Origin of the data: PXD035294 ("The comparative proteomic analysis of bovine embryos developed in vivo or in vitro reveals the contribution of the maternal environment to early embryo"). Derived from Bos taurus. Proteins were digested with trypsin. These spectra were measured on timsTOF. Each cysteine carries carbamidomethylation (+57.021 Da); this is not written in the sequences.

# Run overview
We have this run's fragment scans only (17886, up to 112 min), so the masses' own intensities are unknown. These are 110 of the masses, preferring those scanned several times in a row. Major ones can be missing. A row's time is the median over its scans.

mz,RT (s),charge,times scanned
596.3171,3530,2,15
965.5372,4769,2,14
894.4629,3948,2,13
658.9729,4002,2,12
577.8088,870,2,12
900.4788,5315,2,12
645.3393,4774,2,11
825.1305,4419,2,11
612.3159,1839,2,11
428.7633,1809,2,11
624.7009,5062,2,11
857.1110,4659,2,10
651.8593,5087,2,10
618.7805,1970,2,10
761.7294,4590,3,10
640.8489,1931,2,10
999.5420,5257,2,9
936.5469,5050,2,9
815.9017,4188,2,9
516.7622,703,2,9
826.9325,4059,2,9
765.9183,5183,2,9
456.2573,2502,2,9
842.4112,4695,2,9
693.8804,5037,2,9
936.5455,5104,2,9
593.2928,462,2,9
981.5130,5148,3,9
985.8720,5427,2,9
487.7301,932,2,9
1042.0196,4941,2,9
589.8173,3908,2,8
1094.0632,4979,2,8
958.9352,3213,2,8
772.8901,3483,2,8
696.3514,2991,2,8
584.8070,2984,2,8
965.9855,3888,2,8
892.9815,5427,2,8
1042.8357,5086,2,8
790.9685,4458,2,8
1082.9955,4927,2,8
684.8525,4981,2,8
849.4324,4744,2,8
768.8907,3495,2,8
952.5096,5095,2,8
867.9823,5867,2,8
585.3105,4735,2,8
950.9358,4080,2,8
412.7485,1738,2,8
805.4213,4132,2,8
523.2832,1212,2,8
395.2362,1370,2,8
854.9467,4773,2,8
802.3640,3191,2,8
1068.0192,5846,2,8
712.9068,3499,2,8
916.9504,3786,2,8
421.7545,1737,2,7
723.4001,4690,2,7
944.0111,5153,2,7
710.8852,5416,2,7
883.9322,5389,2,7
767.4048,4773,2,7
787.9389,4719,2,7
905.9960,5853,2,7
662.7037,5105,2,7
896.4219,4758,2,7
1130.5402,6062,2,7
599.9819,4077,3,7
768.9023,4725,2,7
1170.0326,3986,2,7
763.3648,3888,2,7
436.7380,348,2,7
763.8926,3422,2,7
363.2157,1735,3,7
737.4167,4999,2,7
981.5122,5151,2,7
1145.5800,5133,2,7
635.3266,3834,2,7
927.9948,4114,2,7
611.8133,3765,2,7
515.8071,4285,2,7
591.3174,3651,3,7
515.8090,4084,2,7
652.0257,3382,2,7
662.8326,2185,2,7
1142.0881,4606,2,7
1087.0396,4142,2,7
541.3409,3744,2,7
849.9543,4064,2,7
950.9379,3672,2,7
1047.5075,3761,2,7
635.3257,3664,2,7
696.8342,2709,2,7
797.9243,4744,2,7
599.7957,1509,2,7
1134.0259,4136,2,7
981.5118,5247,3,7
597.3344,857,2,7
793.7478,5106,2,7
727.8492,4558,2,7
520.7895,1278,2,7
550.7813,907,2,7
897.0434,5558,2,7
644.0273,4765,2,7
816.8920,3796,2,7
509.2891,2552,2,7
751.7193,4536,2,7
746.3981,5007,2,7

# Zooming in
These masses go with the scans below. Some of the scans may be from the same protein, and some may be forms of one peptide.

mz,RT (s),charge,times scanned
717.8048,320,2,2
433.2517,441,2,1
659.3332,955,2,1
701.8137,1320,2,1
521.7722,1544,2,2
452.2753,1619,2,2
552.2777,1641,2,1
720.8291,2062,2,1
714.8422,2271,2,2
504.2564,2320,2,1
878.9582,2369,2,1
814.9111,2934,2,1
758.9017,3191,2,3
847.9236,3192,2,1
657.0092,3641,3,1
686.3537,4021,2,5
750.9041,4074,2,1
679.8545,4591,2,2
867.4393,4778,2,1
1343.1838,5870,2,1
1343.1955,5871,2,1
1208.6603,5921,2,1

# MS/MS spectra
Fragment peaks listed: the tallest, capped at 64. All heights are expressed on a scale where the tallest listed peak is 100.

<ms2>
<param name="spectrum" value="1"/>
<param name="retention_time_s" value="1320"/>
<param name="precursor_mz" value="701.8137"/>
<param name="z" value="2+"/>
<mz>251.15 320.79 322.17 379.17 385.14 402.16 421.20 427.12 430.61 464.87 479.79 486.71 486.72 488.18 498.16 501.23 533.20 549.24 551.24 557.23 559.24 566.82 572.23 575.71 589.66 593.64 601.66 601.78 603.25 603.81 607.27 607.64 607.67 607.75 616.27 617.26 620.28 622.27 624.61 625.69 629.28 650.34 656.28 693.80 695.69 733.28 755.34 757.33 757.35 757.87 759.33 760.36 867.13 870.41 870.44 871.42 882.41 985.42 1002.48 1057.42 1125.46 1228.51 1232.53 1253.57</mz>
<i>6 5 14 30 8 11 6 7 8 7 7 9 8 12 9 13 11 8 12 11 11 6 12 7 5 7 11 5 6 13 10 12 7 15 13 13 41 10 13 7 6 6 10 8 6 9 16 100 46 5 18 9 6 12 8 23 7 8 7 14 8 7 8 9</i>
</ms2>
Ranking: {"TANDMIHAENMR": "99%"}
Labelled peaks: 379.17 (y6++), 402.16 (b4+), 501.23 (y8++), 533.20 (b5+), 549.24 (y4+), 603.25 (y5-NH3+), 607.27 (y10-NH3++), 620.28 (y5+), 757.33 (y6+), 870.44 (y7+), 1228.51 (b11+)

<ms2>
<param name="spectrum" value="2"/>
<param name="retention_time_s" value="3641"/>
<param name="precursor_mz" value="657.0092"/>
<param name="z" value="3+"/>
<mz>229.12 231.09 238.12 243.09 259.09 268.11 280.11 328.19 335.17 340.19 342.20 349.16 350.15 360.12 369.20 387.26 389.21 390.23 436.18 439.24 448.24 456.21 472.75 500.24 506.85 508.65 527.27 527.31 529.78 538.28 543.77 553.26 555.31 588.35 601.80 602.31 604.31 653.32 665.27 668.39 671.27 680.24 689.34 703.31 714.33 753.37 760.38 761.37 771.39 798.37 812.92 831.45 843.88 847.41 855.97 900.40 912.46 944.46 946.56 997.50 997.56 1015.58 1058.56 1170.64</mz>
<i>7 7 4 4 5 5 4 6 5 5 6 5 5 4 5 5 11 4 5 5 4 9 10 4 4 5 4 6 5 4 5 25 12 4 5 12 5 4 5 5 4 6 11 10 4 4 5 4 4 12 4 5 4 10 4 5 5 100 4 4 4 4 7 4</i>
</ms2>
Ranking: {"EEVNVVEILPSASPDDKK": "99%"}
Labelled peaks: 231.09 (a2+), 259.09 (b2+), 328.19 (int VVE), 342.20 (int VEI), 390.23 (y3+), 553.26 (b5-H2O+), 602.31 (y5+), 689.34 (y6+), 760.38 (y7+), 847.41 (y8+), 855.97 (y16++), 912.46 (b8+), 944.46 (y9+), 1170.64 (y11+)

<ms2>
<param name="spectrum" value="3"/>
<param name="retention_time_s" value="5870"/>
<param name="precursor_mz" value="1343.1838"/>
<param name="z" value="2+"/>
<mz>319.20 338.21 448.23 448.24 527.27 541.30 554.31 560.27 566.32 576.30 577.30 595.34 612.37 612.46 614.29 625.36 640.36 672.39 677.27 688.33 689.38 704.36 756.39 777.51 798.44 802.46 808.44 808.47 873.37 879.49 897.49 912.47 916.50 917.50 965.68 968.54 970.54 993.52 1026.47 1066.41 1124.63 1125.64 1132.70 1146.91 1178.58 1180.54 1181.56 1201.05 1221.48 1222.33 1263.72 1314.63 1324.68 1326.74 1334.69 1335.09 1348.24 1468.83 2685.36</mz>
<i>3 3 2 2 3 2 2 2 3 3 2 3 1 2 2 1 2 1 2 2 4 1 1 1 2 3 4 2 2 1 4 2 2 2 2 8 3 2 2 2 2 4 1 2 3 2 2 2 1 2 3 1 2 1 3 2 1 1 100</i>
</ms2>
Ranking: {"VLGGAELSVAAGVAEGQMENILQEATK": "90%"}
Labelled peaks: 319.20 (y3+), 448.24 (y4+), 527.27 (b6+), 576.30 (y5+), 612.37 (a7+), 640.36 (b7+), 689.38 (y6+), 802.46 (y7+), 808.47 (b9-H2O+), 879.49 (b10-H2O+), 916.50 (y8+), 968.54 (b11+), 1124.63 (b13+), 1334.69 (precursor-NH3++), 2685.36 (precursor+)

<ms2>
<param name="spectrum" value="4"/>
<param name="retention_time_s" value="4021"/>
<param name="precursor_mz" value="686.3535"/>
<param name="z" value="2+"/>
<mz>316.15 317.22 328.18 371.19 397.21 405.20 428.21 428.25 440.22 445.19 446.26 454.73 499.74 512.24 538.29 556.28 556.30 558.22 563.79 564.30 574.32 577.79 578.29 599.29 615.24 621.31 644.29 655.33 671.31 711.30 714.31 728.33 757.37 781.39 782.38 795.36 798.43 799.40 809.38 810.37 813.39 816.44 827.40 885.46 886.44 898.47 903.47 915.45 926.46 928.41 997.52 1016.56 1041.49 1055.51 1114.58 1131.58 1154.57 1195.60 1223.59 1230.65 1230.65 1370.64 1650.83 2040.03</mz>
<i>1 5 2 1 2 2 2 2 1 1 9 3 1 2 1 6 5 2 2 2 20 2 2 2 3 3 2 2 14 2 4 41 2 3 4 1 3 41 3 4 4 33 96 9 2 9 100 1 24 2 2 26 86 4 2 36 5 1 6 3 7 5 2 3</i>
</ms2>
Ranking: none found

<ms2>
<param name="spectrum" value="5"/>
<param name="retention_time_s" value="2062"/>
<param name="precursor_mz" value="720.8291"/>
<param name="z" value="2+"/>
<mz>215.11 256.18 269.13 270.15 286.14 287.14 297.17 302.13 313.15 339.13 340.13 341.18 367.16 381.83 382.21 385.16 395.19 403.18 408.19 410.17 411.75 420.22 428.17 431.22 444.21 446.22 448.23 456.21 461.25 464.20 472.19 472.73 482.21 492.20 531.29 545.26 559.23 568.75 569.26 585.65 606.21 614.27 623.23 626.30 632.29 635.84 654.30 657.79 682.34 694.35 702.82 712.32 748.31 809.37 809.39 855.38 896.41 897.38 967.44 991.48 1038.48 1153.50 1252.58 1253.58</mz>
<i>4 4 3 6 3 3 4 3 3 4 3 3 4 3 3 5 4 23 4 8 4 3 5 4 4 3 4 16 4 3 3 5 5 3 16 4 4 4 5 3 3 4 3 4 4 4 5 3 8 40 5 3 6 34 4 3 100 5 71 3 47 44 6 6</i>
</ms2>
Ranking: {"TSVDAASDYAEGVR": "99%"}
Labelled peaks: 256.18 (y2-H2O+), 270.15 (b3-H2O+), 286.14 (int VDA), 302.13 (int SVD), 385.16 (b4-H2O+), 403.18 (b4+), 456.21 (b5-H2O+), 531.29 (y5+), 545.26 (b6+), 568.75 (y11-NH3++), 569.26 (y11-NH3++ isotope), 614.27 (b7-H2O+), 632.29 (b7+), 694.35 (y6+), 712.32 (precursor-NH3++), 809.37 (y7+), 896.41 (y8+), 967.44 (y9+), 1038.48 (y10+), 1153.50 (y11+), 1252.58 (y12+), 1253.58 (y12+ isotope)

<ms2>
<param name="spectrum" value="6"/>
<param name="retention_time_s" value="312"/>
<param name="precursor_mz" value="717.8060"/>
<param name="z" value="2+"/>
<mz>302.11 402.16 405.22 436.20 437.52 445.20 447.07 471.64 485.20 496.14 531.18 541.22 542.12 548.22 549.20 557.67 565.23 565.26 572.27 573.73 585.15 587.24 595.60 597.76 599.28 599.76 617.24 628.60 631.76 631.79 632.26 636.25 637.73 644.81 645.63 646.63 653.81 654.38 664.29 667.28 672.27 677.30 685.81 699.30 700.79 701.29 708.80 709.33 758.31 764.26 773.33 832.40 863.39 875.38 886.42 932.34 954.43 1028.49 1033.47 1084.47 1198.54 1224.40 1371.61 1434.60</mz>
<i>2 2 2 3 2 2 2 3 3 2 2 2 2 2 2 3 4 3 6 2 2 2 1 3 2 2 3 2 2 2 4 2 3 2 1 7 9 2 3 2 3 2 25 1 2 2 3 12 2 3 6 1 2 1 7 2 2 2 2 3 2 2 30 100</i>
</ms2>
Ranking: {"TANDM[Oxidation]IHAENM[Oxidation]R": "90%"}
Labelled peaks: 402.16 (b4+), 436.20 (y3+), 485.20 (b5-CH4SO+), 531.18 (b5-H2O+), 548.22 (y4-NH3+), 549.20 (b5+), 631.76 (y10++), 667.28 (y11++), 685.81 (precursor-CH4SO++), 708.80 (precursor-H2O++), 773.33 (y6+), 886.42 (y7+), 1033.47 (y8+), 1434.60 (precursor+)

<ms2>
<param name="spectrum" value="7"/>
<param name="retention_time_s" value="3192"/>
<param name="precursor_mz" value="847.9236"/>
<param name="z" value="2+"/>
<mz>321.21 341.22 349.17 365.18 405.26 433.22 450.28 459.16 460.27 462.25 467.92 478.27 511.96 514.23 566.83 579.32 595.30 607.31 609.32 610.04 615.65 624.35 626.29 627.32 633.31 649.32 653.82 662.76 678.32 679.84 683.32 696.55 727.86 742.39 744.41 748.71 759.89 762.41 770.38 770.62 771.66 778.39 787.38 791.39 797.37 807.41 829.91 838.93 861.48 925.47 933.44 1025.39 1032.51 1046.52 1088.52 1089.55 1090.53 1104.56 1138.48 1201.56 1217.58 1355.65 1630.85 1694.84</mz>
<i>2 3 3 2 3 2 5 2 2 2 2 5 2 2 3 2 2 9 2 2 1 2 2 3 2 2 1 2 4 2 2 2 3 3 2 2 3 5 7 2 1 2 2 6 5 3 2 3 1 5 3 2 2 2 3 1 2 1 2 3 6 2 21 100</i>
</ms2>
Ranking: {"INIHEYYLGNM[Oxidation]LAK": "99%"}
Labelled peaks: 341.22 (b3+), 460.27 (b4-H2O+), 478.27 (b4+), 579.32 (a5+), 607.31 (b5+), 649.32 (y6+), 762.41 (y7+), 770.38 (b6+), 791.39 (y13++), 838.93 (precursor-H2O++), 925.47 (y8+), 933.44 (b7+), 1046.52 (b8+), 1088.52 (y9+), 1217.58 (b10+), 1694.84 (precursor+)

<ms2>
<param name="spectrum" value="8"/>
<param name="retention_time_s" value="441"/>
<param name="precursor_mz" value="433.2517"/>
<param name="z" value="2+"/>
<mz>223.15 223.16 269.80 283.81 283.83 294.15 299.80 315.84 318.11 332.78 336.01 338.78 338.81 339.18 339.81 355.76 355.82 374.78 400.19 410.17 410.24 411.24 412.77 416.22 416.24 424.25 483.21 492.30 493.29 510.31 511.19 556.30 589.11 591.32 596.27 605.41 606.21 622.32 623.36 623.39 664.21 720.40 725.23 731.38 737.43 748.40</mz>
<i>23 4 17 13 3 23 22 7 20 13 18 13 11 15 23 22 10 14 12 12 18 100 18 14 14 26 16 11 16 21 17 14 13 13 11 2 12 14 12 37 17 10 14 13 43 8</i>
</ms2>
Ranking: {"QNLVHVR": "95%"}
Labelled peaks: 411.24 (y3+), 424.25 (precursor-H2O++), 492.30 (y4-H2O+), 493.29 (y4-NH3+), 510.31 (y4+), 623.39 (y5+), 737.43 (y6+)

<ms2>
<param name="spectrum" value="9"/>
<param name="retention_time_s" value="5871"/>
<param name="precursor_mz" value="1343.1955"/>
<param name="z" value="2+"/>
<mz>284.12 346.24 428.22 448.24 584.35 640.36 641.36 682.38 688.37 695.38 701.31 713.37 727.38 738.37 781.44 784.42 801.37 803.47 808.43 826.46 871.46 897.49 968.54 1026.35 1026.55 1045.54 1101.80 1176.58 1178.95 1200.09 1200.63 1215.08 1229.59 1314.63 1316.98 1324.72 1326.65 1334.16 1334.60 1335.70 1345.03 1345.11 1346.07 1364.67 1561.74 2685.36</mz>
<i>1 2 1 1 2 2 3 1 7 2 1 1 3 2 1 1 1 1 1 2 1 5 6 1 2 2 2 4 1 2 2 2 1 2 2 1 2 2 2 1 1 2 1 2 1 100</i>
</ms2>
The same precursor as scan 3 and at about the same time. Shared peaks include that scan's b7+, b11+ and y4+.
Ranking: {"VLGGAELSVAAGVAEGQMENILQEATK": "90%"}
Labelled peaks: 448.24 (y4+), 640.36 (b7+), 727.38 (b8+), 826.46 (b9+), 897.49 (b10+), 968.54 (b11+), 1045.54 (y9+), 1176.58 (y10+), 1200.09 (y24-NH3++), 1324.72 (b15+), 1334.16 (precursor-H2O++), 1561.74 (y14+), 2685.36 (precursor+)

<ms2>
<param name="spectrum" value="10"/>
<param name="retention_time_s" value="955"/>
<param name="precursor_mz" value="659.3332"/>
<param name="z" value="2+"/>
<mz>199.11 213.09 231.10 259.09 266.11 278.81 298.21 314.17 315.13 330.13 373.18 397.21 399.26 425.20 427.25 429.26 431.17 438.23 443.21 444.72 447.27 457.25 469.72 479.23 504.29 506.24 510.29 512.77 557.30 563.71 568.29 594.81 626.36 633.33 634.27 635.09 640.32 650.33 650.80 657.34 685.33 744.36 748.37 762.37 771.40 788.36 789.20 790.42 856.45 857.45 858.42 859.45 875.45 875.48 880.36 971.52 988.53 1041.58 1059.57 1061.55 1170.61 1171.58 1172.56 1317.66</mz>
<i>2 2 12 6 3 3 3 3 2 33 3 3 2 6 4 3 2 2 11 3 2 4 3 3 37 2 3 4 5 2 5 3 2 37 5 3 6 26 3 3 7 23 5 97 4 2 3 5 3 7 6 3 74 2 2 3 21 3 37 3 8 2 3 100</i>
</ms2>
Ranking: {"EEALLEEGSRGK": "99%"}
Labelled peaks: 231.10 (a2+), 259.09 (b2+), 330.13 (b3+), 425.20 (b4-H2O+), 438.23 (y8++), 443.21 (b4+), 447.27 (y4+), 504.29 (y5+), 594.81 (y11++), 633.33 (y6+), 650.33 (precursor-H2O++), 685.33 (b6+), 744.36 (y7-H2O+), 762.37 (y7+), 857.45 (y8-H2O+), 858.42 (y8-NH3+), 875.45 (y8+), 971.52 (y9-NH3+), 988.53 (y9+), 1059.57 (y10+), 1170.61 (y11-H2O+), 1171.58 (y11-NH3+), 1317.66 (precursor+)

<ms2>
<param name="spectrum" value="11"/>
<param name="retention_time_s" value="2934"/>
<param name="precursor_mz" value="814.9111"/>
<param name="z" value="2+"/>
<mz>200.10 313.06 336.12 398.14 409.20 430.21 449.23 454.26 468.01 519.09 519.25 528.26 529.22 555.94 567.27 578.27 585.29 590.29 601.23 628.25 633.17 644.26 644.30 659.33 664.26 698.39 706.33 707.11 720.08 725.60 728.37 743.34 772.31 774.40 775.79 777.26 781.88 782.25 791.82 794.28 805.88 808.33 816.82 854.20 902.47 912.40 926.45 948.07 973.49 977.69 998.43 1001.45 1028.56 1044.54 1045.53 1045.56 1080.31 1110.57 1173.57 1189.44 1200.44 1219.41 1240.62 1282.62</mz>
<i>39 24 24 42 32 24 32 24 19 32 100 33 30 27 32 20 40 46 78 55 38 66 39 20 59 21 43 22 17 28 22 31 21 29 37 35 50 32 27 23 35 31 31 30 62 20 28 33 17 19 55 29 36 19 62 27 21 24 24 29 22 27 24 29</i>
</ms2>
Ranking: {"VQDLEAAQALAQSER": "99%"}
Labelled peaks: 519.25 (y4+), 567.27 (b5-H2O+), 585.29 (b5+), 590.29 (y5+), 774.40 (y7+), 902.47 (y8+), 926.45 (b9+), 973.49 (y9+), 1044.54 (y10+), 1110.57 (b11+), 1173.57 (y11+)

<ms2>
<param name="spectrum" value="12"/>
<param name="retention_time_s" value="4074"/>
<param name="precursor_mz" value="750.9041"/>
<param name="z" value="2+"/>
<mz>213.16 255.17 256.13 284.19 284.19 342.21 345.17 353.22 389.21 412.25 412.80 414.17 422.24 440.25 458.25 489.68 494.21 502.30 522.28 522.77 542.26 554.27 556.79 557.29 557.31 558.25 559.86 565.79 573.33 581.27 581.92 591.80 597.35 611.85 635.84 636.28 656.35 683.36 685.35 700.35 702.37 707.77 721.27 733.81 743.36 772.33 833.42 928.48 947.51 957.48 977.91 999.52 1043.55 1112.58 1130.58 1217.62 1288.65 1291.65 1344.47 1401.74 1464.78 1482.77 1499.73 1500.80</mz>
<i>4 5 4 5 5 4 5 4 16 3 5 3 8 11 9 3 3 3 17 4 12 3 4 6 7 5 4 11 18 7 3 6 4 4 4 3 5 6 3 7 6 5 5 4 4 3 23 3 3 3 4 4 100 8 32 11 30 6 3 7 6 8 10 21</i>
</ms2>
Ranking: {"VLASSPIMEAIGNAK": "99%"}
Labelled peaks: 213.16 (b2+), 284.19 (b3+), 353.22 (b4-H2O+), 389.21 (y4+), 440.25 (b5-H2O+), 458.25 (b5+), 502.30 (y5+), 522.28 (y10++), 542.26 (int PIMEA), 556.79 (y11-H2O++), 557.29 (y11-NH3++), 565.79 (y11++), 573.33 (y6+), 685.35 (y7-NH3+), 702.37 (y7+), 833.42 (y8+), 928.48 (b9+), 999.52 (b10+), 1043.55 (y10+), 1112.58 (y11-H2O+), 1130.58 (y11+), 1217.62 (y12+), 1288.65 (y13+), 1401.74 (y14+), 1500.80 (precursor+)

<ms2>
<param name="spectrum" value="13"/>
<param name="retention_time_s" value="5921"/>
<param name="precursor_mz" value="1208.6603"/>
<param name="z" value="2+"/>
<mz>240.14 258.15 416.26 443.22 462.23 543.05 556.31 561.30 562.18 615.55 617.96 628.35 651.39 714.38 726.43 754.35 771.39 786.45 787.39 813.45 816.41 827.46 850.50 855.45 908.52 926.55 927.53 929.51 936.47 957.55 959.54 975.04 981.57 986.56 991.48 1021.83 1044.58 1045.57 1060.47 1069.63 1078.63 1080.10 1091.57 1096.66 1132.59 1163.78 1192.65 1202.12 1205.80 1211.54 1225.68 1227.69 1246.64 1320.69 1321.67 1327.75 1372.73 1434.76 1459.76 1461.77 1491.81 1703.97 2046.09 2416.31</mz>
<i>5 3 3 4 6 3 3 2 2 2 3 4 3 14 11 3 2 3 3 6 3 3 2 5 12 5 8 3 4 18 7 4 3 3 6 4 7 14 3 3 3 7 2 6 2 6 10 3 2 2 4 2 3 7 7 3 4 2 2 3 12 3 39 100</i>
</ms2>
Ranking: {"ASVLPM[Oxidation]VVLGLEFSPPVTFQLR": "99%"}
Labelled peaks: 240.14 (b3-H2O+), 258.15 (b3+), 416.26 (y3+), 556.31 (int PM[Oxidation]VVL), 714.38 (b7+), 813.45 (b8+), 908.52 (b9-H2O+), 926.55 (b9+), 957.55 (y8+), 975.04 (y17++), 1044.58 (y9+), 1078.63 (b11-H2O+), 1080.10 (y19++), 1096.66 (b11+), 1225.68 (b12+), 1320.69 (y11+), 1459.76 (b14+), 2046.09 (y18+), 2416.31 (precursor+)

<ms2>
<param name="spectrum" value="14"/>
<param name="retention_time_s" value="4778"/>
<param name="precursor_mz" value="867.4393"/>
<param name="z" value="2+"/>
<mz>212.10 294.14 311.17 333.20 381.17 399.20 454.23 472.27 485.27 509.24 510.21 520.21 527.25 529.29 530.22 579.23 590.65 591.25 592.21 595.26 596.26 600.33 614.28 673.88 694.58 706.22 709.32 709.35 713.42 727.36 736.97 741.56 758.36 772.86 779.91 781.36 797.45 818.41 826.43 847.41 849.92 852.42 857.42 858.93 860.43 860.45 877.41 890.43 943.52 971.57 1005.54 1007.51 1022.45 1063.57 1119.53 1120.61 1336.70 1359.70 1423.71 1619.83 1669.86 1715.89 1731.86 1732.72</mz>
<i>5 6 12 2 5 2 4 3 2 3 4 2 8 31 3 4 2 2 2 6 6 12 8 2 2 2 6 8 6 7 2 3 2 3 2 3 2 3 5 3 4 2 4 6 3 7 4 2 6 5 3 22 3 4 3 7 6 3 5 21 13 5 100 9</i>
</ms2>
Ranking: {"NPVSESIFM[Oxidation]LAGPDLK": "99%"}
Labelled peaks: 212.10 (b2+), 294.14 (b3-NH3+), 311.17 (b3+), 381.17 (b4-NH3+), 472.27 (y4+), 509.24 (b5-H2O+), 510.21 (b5-NH3+), 527.25 (b5+), 529.29 (y5+), 596.26 (b6-H2O+), 600.33 (y6+), 614.28 (b6+), 709.35 (b7-H2O+), 713.42 (y7+), 727.36 (b7+), 858.93 (precursor-NH3++), 860.45 (y8+), 943.52 (y9-CH4SO+), 1007.51 (y9+), 1120.61 (y10+), 1336.70 (y12+), 1423.71 (y13+), 1619.83 (y15+)

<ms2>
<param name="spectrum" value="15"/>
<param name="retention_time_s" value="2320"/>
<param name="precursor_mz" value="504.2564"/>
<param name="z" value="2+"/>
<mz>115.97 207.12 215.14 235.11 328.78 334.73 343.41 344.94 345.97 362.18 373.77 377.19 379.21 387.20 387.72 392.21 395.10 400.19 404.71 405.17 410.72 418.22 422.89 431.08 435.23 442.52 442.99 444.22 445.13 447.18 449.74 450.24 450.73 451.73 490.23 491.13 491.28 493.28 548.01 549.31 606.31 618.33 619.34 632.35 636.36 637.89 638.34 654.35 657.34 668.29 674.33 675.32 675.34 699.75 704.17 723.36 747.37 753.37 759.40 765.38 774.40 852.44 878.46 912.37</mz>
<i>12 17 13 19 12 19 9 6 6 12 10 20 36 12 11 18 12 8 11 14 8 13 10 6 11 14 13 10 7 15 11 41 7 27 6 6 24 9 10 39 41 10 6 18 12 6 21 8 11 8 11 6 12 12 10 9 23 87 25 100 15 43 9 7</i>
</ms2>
Ranking: {"ELESVAGFR": "99%"}
Labelled peaks: 215.14 (a2+), 362.18 (y3-NH3+), 379.21 (y3+), 450.24 (y4+), 549.31 (y5+), 618.33 (y6-H2O+), 636.36 (y6+), 747.37 (y7-H2O+), 765.38 (y7+), 878.46 (y8+)

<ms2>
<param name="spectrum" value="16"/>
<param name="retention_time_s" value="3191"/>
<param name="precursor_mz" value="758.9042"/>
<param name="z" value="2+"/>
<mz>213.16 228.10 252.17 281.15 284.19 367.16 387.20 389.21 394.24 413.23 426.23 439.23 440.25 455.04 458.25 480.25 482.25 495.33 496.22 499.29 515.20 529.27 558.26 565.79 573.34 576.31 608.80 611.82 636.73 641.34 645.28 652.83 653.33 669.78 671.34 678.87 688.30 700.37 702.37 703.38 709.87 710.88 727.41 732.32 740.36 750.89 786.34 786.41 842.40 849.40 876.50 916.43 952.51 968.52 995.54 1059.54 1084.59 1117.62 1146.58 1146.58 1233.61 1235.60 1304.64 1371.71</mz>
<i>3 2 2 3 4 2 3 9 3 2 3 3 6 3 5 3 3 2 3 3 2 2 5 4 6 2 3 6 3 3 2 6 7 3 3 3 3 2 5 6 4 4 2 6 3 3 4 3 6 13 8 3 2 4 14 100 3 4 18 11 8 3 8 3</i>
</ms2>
Relative to scan 12, this peptide measures about 16.00 Da heavier. Recurring here: that scan's b2+, b3+, b5+, y4+, y6+ and y7+. Moved by the same mass: scan 12's y8+ to 849.40, y10+ to 1059.54, y11+ to 1146.58, y12+ to 1233.61, y13+ to 1304.64.
Ranking: {"VLASSPIM[Oxidation]EAIGNAK": "99%"}
Labelled peaks: 213.16 (b2+), 284.19 (b3+), 389.21 (y4+), 440.25 (b5-H2O+), 458.25 (b5+), 558.26 (int PIM[Oxidation]EA), 573.34 (y6+), 608.80 (y12-NH3++), 652.83 (y13++), 653.33 (y13++ isotope), 671.34 (int PIM[Oxidation]EAI), 700.37 (y14-H2O++), 702.37 (y7+), 849.40 (y8+), 995.54 (y10-CH4SO+), 1059.54 (y10+), 1146.58 (y11+), 1233.61 (y12+), 1304.64 (y13+)

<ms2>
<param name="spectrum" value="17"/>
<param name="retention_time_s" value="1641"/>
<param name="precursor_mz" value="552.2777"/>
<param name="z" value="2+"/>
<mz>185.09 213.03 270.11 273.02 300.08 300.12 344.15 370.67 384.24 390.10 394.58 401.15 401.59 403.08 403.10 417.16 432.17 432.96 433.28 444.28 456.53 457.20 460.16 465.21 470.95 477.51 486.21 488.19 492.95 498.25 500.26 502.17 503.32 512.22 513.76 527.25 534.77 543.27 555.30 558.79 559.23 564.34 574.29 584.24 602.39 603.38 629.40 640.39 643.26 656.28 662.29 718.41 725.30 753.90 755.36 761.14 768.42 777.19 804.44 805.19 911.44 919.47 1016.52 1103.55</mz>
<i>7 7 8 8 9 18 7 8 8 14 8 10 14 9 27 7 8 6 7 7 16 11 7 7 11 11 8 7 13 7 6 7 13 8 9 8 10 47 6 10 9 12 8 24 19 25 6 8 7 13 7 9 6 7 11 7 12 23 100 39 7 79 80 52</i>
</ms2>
Ranking: {"SPDSDVAATLK": "99%"}
Labelled peaks: 185.09 (b2+), 300.12 (b3+), 417.16 (int DSDV), 500.26 (y10-NH3++), 502.17 (b5+), 503.32 (y5+), 543.27 (precursor-H2O++), 602.39 (y6+), 725.30 (b8-H2O+), 804.44 (y8+), 919.47 (y9+), 1016.52 (y10+), 1103.55 (precursor+)

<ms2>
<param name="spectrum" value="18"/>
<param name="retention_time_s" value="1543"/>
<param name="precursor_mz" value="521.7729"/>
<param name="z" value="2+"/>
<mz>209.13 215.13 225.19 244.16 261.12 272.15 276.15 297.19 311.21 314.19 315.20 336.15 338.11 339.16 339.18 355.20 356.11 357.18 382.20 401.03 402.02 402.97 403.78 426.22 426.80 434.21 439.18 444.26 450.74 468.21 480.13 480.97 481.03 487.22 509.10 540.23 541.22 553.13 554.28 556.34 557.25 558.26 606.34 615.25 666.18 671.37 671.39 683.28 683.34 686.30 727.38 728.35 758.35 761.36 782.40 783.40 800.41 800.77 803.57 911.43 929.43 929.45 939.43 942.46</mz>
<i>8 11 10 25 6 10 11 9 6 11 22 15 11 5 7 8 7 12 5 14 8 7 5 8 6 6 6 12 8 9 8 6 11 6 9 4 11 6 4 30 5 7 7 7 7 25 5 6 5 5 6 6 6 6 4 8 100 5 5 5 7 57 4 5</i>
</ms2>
Ranking: {"LEEDLQAPK": "99%"}
Labelled peaks: 215.13 (a2+), 244.16 (y2+), 297.19 (y3-H2O+), 315.20 (y3+), 556.34 (y5+), 671.37 (y6+), 782.40 (y7-H2O+), 800.41 (y7+), 911.43 (y8-H2O+), 929.45 (y8+)

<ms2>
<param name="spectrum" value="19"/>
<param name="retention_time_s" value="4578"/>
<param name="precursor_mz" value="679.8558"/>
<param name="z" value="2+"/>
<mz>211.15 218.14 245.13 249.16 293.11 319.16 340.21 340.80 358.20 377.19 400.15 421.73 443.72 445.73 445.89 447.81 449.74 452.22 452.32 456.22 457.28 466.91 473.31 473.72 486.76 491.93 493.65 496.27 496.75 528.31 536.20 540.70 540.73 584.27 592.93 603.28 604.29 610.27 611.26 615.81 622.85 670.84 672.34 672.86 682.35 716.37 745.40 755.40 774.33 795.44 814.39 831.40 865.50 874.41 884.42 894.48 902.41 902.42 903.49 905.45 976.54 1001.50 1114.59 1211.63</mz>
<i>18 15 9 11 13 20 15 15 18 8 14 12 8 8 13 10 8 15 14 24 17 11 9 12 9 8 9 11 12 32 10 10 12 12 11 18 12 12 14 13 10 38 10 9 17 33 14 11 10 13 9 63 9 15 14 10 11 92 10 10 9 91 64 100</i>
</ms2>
Ranking: {"FPLVADLFHDGK": "99%"}
Labelled peaks: 245.13 (b2+), 319.16 (y3+), 358.20 (b3+), 456.22 (y4+), 457.28 (b4+), 496.27 (int PLVAD), 528.31 (b5+), 603.28 (y5+), 670.84 (precursor-H2O++), 716.37 (y6+), 831.40 (y7+), 884.42 (y8-H2O+), 902.42 (y8+), 903.49 (b8+), 1001.50 (y9+), 1114.59 (y10+), 1211.63 (y11+)

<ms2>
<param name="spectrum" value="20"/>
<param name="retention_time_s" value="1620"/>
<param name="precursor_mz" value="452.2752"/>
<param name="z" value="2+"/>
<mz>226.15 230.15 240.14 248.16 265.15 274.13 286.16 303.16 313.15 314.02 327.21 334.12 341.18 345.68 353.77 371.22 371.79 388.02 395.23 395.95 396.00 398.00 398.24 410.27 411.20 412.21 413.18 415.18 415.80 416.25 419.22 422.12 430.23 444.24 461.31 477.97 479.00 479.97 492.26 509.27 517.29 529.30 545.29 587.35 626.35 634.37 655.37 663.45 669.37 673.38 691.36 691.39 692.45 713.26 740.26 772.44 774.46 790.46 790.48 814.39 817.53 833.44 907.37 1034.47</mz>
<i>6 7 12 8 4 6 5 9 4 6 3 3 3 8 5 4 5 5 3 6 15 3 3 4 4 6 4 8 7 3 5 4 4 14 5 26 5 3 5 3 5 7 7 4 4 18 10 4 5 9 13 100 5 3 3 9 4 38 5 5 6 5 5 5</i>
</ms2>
Ranking: {"LVGSSVLTK": "90%"}
Labelled peaks: 230.15 (y2-H2O+), 416.25 (a5+), 444.24 (b5+), 634.37 (y6+), 673.38 (y7-H2O+), 691.39 (y7+)

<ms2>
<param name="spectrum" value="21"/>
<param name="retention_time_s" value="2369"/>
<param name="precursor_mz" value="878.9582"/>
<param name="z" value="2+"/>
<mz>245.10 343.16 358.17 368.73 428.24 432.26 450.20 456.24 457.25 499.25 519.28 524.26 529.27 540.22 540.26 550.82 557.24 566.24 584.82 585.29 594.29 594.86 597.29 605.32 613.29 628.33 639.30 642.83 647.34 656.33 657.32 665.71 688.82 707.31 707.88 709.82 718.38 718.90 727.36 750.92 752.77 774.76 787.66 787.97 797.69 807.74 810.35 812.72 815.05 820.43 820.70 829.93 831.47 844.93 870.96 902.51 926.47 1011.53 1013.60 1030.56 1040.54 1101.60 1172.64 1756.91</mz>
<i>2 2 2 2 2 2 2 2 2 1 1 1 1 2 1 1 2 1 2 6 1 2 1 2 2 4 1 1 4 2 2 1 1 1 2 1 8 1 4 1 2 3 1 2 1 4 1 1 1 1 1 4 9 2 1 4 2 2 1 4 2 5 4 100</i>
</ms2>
Compared with scan 11, the neutral mass is about 128.09 Da heavier. Shared peaks include scan 11's b5+ and b9+. Shifted by that mass: scan 11's y4+ to 647.34 (y5+ here), y5+ to 718.38 (y6+ here), y7+ to 902.51 (y8+ here), y8+ to 1030.56 (y9+ here), y9+ to 1101.60 (y10+ here).
Ranking: {"VQDLEAAQALAQSERK": "99%"}
Labelled peaks: 343.16 (b3+), 432.26 (y3+), 456.24 (b4+), 519.28 (y4+), 585.29 (b5+), 628.33 (a6+), 639.30 (b6-NH3+), 642.83 (y12-NH3++), 647.34 (y5+), 656.33 (b6+), 707.88 (y13++), 718.38 (y6+), 727.36 (b7+), 820.43 (y15-H2O++), 831.47 (y7+), 902.51 (y8+), 926.47 (b9+), 1030.56 (y9+), 1101.60 (y10+), 1172.64 (y11+), 1756.91 (precursor+)

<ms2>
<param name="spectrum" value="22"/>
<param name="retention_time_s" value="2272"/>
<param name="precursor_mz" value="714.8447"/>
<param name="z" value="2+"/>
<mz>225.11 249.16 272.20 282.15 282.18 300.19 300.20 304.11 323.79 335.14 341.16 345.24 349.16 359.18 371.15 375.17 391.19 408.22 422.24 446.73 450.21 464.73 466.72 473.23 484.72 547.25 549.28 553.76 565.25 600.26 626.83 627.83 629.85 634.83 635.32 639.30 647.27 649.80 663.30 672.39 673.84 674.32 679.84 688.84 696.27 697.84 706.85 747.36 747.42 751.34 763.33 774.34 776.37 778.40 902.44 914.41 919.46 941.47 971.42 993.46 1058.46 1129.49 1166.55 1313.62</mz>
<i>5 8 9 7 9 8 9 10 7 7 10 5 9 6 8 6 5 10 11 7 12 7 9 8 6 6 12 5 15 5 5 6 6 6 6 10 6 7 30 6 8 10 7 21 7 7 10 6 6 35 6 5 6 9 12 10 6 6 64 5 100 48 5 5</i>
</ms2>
Ranking: {"LSVASGYSDVTDSK": "99%"}
Labelled peaks: 272.20 (a3+), 282.18 (b3-H2O+), 300.19 (b3+), 304.11 (int TDS), 349.16 (y3+), 450.21 (y4+), 549.28 (y5+), 565.25 (y11++), 747.36 (b8-H2O+), 751.34 (y7+), 914.41 (y8+), 971.42 (y9+), 1058.46 (y10+), 1129.49 (y11+)

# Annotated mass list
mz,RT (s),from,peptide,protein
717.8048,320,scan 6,TANDM[Oxidation]IHAENM[Oxidation]R,MSN
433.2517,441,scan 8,QNLVHVR,PIWIL3
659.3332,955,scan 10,EEALLEEGSRGK,MTMR3
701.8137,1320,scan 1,TANDMIHAENMR,MSN
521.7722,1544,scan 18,LEEDLQAPK,MAGE domain-containing protein (G3MYS0)
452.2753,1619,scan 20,LVGSSVLTK,PIWIL3
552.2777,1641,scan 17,SPDSDVAATLK,EIF5B
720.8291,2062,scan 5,TSVDAASDYAEGVR,DHODH
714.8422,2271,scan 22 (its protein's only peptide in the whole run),LSVASGYSDVTDSK,DTX2 (rests on one peptide)
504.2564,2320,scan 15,ELESVAGFR,MTMR3
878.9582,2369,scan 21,VQDLEAAQALAQSERK,MYO5B
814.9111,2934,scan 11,VQDLEAAQALAQSER,MYO5B
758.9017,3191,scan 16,VLASSPIM[Oxidation]EAIGNAK,MYO5B
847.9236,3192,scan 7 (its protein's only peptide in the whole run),INIHEYYLGNM[Oxidation]LAK,ERLEC1 (rests on one peptide)
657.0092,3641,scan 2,EEVNVVEILPSASPDDKK,NPM2
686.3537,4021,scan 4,not assigned,-
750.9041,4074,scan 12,VLASSPIMEAIGNAK,MYO5B
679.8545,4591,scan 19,FPLVADLFHDGK,MYO5B
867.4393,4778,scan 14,NPVSESIFM[Oxidation]LAGPDLK,GDAP2
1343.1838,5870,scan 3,VLGGAELSVAAGVAEGQMENILQEATK,MTMR3
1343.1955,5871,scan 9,VLGGAELSVAAGVAEGQMENILQEATK,MTMR3
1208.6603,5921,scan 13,ASVLPM[Oxidation]VVLGLEFSPPVTFQLR,NPM2

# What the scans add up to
- Scans 2 and 13: 2 peptides of Nucleoplasmin-2 (NPM2, D2DSG3). These scans cover residues 57-74 and 85-106 of its 200 residues.
- Scans 3, 9, 10 and 15: 3 peptides of phosphatidylinositol-3,5-bisphosphate 3-phosphatase (MTMR3, A0A3Q1MNY6). These scans cover residues 205-213, 672-698 and 716-727 of its 1201 residues.
- Scans 8 and 20: 2 peptides of PIWIL3 (PIWIL3, E1B838). These scans cover residues 122-128 and 329-337 of its 890 residues.
- Scans 11, 12, 16, 19 and 21: 4 peptides of Unconventional myosin-Vb (MYO5B, A0A3Q1MKF2). These scans cover residues 196-210, 585-596 and 1432-1447 of its 1846 residues.